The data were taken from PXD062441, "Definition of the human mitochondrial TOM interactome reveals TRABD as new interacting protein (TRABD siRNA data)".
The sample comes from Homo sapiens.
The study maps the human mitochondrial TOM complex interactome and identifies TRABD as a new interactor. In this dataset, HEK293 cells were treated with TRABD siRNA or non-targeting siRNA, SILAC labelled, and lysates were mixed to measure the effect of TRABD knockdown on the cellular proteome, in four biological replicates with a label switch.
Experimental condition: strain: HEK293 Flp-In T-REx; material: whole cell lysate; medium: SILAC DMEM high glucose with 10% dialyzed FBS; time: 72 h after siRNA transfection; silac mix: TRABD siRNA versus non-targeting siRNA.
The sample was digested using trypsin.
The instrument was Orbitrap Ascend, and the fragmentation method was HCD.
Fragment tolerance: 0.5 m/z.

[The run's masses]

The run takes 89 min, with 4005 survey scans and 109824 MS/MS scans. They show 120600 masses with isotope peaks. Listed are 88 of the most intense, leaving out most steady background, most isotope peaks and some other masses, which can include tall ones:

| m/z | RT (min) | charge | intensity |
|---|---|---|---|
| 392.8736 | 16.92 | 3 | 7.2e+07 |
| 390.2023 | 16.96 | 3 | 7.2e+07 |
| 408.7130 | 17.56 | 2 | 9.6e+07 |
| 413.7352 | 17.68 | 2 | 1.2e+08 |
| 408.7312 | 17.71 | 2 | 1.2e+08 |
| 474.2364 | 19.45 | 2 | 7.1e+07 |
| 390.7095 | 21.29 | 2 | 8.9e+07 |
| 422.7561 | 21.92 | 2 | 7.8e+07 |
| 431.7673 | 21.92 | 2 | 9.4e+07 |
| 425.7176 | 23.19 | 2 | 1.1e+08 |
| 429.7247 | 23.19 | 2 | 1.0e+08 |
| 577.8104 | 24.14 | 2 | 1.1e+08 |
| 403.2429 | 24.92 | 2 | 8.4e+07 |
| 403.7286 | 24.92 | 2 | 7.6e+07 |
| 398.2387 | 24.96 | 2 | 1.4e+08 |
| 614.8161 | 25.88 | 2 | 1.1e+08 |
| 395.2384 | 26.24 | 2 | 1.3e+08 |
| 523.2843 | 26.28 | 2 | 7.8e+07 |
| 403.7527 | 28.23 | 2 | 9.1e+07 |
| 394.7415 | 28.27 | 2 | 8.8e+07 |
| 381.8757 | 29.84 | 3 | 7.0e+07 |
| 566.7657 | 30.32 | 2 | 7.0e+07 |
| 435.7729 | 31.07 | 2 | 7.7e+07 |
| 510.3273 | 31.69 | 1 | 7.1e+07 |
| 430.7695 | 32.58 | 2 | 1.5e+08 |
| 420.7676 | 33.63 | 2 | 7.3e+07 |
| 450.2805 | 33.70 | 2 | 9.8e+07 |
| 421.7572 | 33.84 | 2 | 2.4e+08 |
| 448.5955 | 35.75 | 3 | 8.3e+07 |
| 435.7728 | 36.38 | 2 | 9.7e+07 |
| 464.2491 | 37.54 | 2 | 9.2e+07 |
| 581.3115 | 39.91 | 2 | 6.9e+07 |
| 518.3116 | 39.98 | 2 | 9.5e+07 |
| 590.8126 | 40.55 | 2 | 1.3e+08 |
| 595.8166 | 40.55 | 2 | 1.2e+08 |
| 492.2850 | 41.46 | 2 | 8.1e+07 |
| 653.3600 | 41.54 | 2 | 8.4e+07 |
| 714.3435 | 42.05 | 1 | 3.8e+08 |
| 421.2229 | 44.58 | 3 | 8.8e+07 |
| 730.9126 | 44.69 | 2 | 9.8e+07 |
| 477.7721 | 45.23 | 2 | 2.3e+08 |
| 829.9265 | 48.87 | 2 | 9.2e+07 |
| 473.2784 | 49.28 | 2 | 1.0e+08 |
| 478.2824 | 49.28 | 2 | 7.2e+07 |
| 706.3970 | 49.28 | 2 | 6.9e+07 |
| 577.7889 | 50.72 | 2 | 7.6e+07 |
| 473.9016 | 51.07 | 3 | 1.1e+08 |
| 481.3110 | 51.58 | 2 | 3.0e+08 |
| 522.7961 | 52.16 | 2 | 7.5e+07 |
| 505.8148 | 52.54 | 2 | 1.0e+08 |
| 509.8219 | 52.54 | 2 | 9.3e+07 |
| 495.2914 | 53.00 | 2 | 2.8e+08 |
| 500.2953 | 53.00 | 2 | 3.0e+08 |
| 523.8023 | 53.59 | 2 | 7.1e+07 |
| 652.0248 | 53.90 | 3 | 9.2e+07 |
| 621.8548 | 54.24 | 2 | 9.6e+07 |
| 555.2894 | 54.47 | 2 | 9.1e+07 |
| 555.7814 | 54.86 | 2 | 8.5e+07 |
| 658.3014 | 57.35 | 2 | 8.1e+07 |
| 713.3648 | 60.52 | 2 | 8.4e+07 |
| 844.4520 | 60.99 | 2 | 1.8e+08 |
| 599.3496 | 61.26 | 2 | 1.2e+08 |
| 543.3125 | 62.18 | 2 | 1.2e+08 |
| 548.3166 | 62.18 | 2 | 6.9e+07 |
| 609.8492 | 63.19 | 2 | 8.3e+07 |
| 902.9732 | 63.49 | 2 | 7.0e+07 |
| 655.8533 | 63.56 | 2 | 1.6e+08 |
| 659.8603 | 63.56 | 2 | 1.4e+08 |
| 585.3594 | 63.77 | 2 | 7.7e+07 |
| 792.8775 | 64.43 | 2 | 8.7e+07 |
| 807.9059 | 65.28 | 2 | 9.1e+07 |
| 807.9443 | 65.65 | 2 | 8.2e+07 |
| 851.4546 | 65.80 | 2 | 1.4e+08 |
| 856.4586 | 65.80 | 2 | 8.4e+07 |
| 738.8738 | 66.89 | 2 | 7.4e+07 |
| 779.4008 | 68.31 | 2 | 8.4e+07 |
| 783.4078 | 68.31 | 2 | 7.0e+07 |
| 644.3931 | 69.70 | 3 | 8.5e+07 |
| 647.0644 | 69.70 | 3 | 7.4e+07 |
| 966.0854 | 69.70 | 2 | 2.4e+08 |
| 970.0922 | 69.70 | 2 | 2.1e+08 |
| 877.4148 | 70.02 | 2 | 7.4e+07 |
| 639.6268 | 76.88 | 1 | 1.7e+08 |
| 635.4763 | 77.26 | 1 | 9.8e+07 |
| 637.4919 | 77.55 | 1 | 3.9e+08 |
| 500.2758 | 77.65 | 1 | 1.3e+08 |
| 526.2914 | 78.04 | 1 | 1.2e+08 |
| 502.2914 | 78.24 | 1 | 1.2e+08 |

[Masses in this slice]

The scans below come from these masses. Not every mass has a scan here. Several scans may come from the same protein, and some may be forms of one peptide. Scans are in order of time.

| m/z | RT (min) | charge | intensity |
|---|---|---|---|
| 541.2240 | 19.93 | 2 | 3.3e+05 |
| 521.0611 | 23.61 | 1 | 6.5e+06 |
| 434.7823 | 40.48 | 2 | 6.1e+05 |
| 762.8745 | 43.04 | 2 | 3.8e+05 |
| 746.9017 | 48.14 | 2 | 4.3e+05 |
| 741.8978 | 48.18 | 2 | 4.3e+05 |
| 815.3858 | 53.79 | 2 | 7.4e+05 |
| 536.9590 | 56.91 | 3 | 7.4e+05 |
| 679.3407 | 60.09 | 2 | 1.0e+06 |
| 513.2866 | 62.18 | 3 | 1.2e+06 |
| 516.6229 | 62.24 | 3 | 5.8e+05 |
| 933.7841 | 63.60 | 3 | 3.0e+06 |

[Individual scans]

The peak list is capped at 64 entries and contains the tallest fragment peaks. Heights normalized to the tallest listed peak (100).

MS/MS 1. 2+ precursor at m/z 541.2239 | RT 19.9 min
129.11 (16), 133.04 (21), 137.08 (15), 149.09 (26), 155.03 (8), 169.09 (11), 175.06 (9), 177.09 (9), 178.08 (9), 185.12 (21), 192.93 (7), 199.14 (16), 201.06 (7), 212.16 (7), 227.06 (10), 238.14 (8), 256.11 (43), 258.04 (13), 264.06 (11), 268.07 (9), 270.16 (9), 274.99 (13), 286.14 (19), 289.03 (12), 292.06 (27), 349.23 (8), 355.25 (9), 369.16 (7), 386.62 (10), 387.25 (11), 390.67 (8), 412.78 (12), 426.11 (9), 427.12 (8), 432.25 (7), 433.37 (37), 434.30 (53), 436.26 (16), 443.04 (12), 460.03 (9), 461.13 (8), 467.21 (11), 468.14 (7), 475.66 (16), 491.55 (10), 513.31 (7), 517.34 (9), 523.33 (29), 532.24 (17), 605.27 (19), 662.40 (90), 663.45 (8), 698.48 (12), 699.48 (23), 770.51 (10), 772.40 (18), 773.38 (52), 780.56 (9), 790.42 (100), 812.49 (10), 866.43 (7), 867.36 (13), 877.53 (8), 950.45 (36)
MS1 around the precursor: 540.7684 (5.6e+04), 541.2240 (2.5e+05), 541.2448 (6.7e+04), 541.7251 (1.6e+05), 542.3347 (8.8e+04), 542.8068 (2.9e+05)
Interpretation: MC[Carbamidomethyl]QGGDFTR[Label:13C(6)15N(4)] 99%
Marked peaks:
- y1, 185.12
- y2, 286.14
- y3, 433.37
- y5, 605.27
- y6, 662.40
- y7, 790.42
- y8, 950.45
- b2, 292.06
- y7-H2O, 772.40
- y7-NH3, 773.38
- a2, 264.06
- parent-H2O++, 532.24
- y6 isotope, 663.45

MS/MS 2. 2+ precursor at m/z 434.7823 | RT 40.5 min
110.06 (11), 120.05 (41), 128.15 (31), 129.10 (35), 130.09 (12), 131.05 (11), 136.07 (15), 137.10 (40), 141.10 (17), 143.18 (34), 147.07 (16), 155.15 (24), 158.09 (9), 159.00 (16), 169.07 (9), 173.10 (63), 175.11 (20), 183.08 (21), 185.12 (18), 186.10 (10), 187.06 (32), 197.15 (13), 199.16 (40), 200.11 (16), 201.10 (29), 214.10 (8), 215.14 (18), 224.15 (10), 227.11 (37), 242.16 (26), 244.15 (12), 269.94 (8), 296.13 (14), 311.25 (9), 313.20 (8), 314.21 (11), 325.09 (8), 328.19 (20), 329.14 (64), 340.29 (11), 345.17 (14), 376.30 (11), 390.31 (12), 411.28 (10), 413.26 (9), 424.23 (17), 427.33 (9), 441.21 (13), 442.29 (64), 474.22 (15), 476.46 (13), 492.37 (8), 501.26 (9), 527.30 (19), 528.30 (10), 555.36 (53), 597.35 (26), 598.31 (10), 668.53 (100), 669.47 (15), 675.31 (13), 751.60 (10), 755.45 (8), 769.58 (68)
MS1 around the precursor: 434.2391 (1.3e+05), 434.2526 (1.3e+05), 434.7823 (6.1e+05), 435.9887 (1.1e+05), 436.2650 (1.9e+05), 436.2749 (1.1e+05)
Interpretation: VTLLLSSK[Label:13C(6)15N(2)] 99%
Marked peaks:
- y1, 155.15
- y2, 242.16
- y3, 329.14
- y4, 442.29
- y5, 555.36
- y6, 668.53
- y7, 769.58
- b2, 201.10
- b3, 314.21
- b4, 427.33
- y1-H2O, 137.10
- y2-H2O, 224.15
- y4-H2O, 424.23
- b2-H2O, 183.08
- b3-H2O, 296.13
- a2, 173.10
- y6 isotope, 669.47

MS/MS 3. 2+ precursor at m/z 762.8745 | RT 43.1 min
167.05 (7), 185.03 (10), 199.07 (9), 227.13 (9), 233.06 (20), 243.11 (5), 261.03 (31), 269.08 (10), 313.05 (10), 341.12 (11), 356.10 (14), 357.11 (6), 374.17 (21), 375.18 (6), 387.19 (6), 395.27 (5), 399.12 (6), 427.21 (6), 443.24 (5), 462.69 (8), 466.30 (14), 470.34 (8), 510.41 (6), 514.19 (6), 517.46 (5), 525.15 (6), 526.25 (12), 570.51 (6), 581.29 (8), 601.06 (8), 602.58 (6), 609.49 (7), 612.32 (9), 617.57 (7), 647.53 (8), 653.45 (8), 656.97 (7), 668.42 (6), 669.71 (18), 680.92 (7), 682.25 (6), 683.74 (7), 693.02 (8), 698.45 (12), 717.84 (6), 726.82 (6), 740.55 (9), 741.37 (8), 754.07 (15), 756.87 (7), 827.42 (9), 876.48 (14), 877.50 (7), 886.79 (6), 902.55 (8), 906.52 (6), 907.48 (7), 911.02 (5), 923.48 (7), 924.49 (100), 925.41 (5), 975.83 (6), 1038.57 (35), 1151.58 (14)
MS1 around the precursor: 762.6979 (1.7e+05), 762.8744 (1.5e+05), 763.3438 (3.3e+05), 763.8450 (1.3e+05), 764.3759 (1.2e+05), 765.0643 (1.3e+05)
Interpretation: EMILNPEGDVNSAK[Label:13C(6)15N(2)] 99%
Marked peaks:
- y3, 313.05
- y4, 427.21
- y5, 526.25
- y9, 924.49
- y9++, 462.69
- y10, 1038.57
- y11, 1151.58
- b2, 261.03
- b3, 374.17
- y9-H2O, 906.52
- y9-NH3, 907.48
- b2-H2O, 243.11
- b3-H2O, 356.10
- a2, 233.06
- b6 or y7, 698.45
- y8 or b7, 827.42
- parent-H2O++, 754.07
- b3 isotope, 375.18
- y9 isotope, 925.41

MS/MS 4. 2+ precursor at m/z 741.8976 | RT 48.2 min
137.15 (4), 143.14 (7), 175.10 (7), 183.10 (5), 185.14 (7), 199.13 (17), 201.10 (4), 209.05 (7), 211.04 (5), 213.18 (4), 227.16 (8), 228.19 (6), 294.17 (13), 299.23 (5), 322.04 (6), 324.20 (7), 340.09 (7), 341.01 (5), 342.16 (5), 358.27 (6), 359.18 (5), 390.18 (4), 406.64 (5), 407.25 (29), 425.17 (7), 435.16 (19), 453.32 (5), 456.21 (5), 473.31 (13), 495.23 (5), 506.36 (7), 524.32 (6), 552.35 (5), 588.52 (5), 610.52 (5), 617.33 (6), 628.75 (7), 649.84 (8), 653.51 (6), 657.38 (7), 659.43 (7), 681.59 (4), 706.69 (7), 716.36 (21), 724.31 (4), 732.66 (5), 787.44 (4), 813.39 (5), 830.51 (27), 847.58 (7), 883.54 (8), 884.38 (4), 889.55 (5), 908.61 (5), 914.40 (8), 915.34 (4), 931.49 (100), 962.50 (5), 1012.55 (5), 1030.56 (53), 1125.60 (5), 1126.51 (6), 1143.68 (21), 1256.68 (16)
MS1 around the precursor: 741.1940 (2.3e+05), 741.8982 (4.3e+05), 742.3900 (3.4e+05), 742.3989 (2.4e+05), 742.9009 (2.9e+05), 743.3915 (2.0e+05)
Interpretation: EPLLVTNGADNALR 99%
Marked peaks:
- y1, 175.10
- y4, 473.31
- y6, 659.43
- y7, 716.36
- y8, 830.51
- y9, 931.49
- y10, 1030.56
- y11, 1143.68
- y12, 1256.68
- b2, 227.16
- b3, 340.09
- b4, 453.32
- b5, 552.35
- b6, 653.51
- y4-NH3, 456.21
- y8-NH3, 813.39
- y9-NH3, 914.40
- y10-H2O, 1012.55
- y11-H2O, 1125.60
- b2-H2O, 209.05
- b4-H2O, 435.16
- a2, 199.13
- a5, 524.32
- y9-NH3 isotope, 915.34

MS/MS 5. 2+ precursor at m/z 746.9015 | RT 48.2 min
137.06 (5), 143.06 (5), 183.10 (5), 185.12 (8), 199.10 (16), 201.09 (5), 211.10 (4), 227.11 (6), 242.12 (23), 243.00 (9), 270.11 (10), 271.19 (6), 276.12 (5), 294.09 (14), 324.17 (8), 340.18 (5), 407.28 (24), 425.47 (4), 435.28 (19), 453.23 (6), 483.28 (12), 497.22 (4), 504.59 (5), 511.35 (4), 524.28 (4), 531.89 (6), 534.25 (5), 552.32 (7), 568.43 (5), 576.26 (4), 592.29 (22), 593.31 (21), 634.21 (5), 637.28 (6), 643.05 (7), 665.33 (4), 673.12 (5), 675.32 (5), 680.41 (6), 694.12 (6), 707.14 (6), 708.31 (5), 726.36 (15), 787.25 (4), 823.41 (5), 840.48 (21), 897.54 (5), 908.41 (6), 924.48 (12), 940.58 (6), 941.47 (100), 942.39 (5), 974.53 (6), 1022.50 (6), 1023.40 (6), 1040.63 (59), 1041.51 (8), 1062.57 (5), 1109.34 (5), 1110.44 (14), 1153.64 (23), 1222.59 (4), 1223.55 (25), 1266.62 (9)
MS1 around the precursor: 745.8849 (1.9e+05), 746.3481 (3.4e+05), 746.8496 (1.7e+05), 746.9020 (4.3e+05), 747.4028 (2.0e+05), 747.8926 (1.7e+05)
Compared with scan 4, the neutral mass is about 10.01 Da heavier. The peaks in common include scan 4's b2, b3, b4 and b5. Moved by the same mass: that scan's y1 to 185.12, y4 to 483.28, y7 to 726.36, y8 to 840.48, y9 to 941.47.
Interpretation: EPLLVTNGADNALR[Label:13C(6)15N(4)] 99%
Marked peaks:
- y1, 185.12
- y4, 483.28
- y7, 726.36
- y8, 840.48
- y9, 941.47
- y10, 1040.63
- y11, 1153.64
- y12, 1266.62
- b2, 227.11
- b3, 340.18
- b4, 453.23
- b5, 552.32
- y8-NH3, 823.41
- y9-NH3, 924.48
- y10-H2O, 1022.50
- b4-H2O, 435.28
- b5-H2O, 534.25
- a2, 199.10
- a5, 524.28
- y9 isotope, 942.39
- y10 isotope, 1041.51

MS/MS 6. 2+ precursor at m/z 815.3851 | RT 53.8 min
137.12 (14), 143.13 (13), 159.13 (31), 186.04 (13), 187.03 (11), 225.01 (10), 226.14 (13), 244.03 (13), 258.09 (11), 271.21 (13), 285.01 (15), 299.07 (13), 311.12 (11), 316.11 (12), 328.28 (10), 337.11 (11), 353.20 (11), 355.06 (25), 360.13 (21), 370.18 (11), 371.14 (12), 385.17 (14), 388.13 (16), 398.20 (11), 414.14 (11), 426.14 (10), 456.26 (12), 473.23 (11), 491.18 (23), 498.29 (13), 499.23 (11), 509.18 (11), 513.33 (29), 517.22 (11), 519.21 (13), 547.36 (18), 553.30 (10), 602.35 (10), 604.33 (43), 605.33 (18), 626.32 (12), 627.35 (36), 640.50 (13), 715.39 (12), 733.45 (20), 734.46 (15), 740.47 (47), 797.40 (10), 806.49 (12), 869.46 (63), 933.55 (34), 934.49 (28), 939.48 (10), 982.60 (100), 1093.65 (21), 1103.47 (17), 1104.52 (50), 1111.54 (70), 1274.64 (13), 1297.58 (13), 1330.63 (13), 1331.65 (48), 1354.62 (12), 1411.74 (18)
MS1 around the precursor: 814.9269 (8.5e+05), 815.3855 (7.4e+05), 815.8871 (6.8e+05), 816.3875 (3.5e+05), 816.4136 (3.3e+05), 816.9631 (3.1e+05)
Interpretation: MSGGWELELNGTEAK[Label:13C(6)15N(2)] 99%
Marked peaks:
- y2, 226.14
- y4, 456.26
- y5, 513.33
- y6, 627.35
- y7, 740.47
- y8, 869.46
- y9, 982.60
- y10, 1111.54
- y11, 1297.58
- y12, 1354.62
- y13, 1411.74
- b5, 519.21
- y1-H2O, 137.12
- b3-H2O, 258.09
- a5, 491.18
- parent-H2O++, 806.49
- imm W, 159.13

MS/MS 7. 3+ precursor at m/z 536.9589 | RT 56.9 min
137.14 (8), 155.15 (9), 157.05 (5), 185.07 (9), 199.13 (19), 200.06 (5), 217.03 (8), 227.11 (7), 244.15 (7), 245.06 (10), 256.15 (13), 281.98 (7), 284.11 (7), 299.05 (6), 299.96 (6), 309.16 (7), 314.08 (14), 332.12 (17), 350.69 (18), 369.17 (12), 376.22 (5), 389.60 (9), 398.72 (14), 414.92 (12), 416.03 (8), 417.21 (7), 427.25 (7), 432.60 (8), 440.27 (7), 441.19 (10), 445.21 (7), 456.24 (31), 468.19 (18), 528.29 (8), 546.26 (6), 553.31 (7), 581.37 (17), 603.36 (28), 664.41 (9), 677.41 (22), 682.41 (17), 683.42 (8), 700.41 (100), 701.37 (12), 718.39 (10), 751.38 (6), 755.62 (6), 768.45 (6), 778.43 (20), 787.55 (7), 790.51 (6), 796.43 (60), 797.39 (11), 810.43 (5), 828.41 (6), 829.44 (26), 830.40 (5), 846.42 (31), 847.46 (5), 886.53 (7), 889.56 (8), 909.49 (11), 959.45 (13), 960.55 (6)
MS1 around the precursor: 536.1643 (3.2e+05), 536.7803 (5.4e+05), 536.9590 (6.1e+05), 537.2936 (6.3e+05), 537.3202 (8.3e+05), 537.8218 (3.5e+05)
Interpretation: VC[Carbamidomethyl]AHITNIPFSITK[Label:13C(6)15N(2)] 99%
Marked peaks:
- y1, 155.15
- y2, 256.15
- y3, 369.17
- y3++, 185.07
- y4, 456.24
- y5, 603.36
- y6, 700.41
- y6++, 350.69
- y13++, 755.62
- b4, 468.19
- b5, 581.37
- b7, 796.43
- b8, 909.49
- b12++, 677.41
- y1-H2O, 137.14
- b6-H2O, 664.41
- a5, 553.31
- b6 or y6-H2O, 682.41
- y6 isotope, 701.37
- b7 isotope, 797.39

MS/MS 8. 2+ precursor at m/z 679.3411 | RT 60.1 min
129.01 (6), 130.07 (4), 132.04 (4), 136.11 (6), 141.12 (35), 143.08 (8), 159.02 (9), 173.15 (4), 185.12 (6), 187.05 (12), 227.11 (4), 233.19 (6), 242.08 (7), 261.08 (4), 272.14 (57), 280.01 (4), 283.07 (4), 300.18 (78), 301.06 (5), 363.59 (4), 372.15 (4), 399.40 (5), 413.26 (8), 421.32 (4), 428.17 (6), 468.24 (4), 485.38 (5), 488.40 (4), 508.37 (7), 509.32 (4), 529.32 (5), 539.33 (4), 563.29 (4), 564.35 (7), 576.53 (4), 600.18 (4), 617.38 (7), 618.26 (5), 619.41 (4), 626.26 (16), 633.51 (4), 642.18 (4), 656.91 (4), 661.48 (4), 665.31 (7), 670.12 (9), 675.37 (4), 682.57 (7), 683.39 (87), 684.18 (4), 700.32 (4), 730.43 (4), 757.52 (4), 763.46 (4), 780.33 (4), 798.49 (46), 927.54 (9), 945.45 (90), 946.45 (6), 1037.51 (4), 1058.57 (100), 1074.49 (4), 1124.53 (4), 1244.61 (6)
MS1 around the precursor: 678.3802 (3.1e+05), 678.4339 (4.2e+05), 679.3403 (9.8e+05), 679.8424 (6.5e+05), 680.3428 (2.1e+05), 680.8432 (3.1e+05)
Interpretation: IWIFDGPTGEGR[Label:13C(6)15N(4)] 99%
Marked peaks:
- y1, 185.12
- y2, 242.08
- y4, 428.17
- y5, 529.32
- y6, 626.26
- y7, 683.39
- y8, 798.49
- y9, 945.45
- y10, 1058.57
- y11, 1244.61
- b2, 300.18
- b3, 413.26
- b5, 675.37
- y7-H2O, 665.31
- y8-H2O, 780.33
- y9-H2O, 927.54
- a2, 272.14
- parent-H2O++, 670.12
- imm W, 159.02
- y9 isotope, 946.45

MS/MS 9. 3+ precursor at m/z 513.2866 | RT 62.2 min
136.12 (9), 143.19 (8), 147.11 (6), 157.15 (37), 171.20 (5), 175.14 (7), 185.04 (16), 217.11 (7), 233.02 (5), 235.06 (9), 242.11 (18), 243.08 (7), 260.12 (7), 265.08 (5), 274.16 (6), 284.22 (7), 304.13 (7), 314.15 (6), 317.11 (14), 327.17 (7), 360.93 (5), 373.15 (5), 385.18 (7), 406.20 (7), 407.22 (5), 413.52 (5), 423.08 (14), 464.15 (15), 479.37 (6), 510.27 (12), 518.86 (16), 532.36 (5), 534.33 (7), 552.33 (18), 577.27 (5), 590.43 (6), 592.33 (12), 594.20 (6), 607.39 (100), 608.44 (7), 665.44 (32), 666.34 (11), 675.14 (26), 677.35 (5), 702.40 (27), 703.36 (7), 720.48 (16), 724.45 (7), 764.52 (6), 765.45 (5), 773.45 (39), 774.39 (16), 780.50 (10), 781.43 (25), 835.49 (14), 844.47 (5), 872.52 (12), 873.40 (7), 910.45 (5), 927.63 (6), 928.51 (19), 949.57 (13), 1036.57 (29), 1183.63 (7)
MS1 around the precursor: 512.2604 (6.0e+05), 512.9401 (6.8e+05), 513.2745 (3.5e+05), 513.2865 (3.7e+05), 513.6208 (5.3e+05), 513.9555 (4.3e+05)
Interpretation: ALGLFSNDIPHVVR 99%
Marked peaks:
- y1, 175.14
- y2, 274.16
- y3, 373.15
- y4, 510.27
- y5, 607.39
- y6, 720.48
- y6++, 360.93
- y7, 835.49
- y8, 949.57
- y9, 1036.57
- y9++, 518.86
- y10, 1183.63
- y10++, 592.33
- y12++, 677.35
- b2, 185.04
- b3, 242.11
- y5-NH3, 590.43
- y6-H2O, 702.40
- a2 or y1-H2O, 157.15
- y5 isotope, 608.44

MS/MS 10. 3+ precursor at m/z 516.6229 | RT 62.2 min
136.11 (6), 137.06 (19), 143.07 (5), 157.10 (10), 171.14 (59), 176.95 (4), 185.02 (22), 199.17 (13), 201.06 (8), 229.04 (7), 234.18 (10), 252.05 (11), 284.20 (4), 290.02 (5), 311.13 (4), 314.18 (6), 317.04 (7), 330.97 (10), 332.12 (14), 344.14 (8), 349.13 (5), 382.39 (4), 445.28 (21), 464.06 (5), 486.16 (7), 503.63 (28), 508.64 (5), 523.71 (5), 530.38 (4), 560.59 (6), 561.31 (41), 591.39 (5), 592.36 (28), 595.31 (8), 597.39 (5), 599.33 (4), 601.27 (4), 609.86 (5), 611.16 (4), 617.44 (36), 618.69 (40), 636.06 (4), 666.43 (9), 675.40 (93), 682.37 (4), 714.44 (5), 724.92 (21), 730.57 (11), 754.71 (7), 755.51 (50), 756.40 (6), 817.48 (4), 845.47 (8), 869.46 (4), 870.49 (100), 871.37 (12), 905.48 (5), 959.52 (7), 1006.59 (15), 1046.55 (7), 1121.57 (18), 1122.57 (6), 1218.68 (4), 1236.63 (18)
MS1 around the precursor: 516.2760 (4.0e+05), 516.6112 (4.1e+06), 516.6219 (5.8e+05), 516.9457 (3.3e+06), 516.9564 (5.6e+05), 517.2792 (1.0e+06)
Compared with scan 9, this peptide measures about 10.01 Da heavier. Shifted by that mass: that scan's y2 to 284.20, y5 to 617.44, y6 to 730.57, y7 to 845.47, y8 to 959.52.
Interpretation: ALGLFSNDIPHVVR[Label:13C(6)15N(4)] 90%
Marked peaks:
- y2, 284.20
- y5, 617.44
- y6, 730.57
- y7, 845.47
- y8, 959.52
- y9, 1046.55
- y9++, 523.71
- y10++, 597.39
- y5-H2O, 599.33
- a2, 157.10
- a6, 561.31
- y1 or b2, 185.02

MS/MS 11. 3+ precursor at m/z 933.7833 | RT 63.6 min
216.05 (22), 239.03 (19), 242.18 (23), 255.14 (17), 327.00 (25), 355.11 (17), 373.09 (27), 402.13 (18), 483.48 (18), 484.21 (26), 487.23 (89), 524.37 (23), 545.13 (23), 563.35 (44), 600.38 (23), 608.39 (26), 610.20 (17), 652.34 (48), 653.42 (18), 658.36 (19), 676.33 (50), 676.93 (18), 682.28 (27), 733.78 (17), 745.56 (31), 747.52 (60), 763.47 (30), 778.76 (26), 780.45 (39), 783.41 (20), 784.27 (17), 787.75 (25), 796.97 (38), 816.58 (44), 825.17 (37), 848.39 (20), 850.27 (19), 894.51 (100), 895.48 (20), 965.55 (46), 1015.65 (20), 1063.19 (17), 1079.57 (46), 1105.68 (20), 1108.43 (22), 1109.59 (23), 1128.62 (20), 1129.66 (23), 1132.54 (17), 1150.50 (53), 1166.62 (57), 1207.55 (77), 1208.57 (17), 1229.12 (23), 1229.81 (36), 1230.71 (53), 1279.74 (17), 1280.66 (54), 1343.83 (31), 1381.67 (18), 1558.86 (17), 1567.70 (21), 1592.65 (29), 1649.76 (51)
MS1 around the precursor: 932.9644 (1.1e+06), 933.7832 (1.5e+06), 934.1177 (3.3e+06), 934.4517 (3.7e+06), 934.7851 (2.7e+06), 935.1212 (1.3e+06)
Interpretation: HTGPGILSMANAGPNTNGSQFFIC[Carbamidomethyl]TAK[Label:13C(6)15N(2)] 99%
Marked peaks:
- y4, 487.23
- y5, 600.38
- y6, 747.52
- y9, 1109.59
- y10, 1166.62
- y11, 1280.66
- y12, 1381.67
- y14, 1592.65
- y14++, 796.97
- y15, 1649.76
- b2, 239.03
- b6, 563.35
- b7, 676.33
- b8, 763.47
- b10, 965.55
- b10++, 483.48
- b11, 1079.57
- b12, 1150.50
- b13, 1207.55
- y15-H2O++, 816.58
- b7-H2O, 658.36
- b12-H2O, 1132.54
- y7 or b9, 894.51
- b13 isotope, 1208.57

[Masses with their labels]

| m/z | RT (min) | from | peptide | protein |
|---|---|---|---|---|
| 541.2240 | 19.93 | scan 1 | MC[Carbamidomethyl]QGGDFTR[Label:13C(6)15N(4)] | PPIA (or a close relative) |
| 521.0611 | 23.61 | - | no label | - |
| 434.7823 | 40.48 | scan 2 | VTLLLSSK[Label:13C(6)15N(2)] | RBM12 |
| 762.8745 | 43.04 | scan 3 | EMILNPEGDVNSAK[Label:13C(6)15N(2)] | RBM12 |
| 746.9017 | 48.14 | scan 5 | EPLLVTNGADNALR[Label:13C(6)15N(4)] | WDR36 |
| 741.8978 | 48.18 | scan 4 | EPLLVTNGADNALR | WDR36 |
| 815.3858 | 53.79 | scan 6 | MSGGWELELNGTEAK[Label:13C(6)15N(2)] | C1QBP |
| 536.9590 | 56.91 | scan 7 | VC[Carbamidomethyl]AHITNIPFSITK[Label:13C(6)15N(2)] | RBM12 |
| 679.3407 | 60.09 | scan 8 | IWIFDGPTGEGR[Label:13C(6)15N(4)] | WDR36 |
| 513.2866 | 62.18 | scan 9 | ALGLFSNDIPHVVR | WDR36 |
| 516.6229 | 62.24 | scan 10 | ALGLFSNDIPHVVR[Label:13C(6)15N(4)] | WDR36 |
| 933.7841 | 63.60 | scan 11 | HTGPGILSMANAGPNTNGSQFFIC[Carbamidomethyl]TAK[Label:13C(6)15N(2)] | PPIA |

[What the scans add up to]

- Scans 1 and 11: 2 peptides of Peptidyl-prolyl cis-trans isomerase A (PPIA, P62937). These scans cover residues 61-69 and 92-118 of its 165 residues. 1 of the peptides could also come from a close relative.
- Scans 2, 3 and 7: 3 peptides of RNA-binding protein 12 (RBM12, Q9NTZ6). These scans cover residues 69-76 and 530-557 of its 932 residues.
- Scans 4, 5, 8, 9 and 10: 3 peptides of WD repeat-containing protein 36 (WDR36, Q8NI36). These scans cover residues 19-32 and 289-314 of its 895 residues.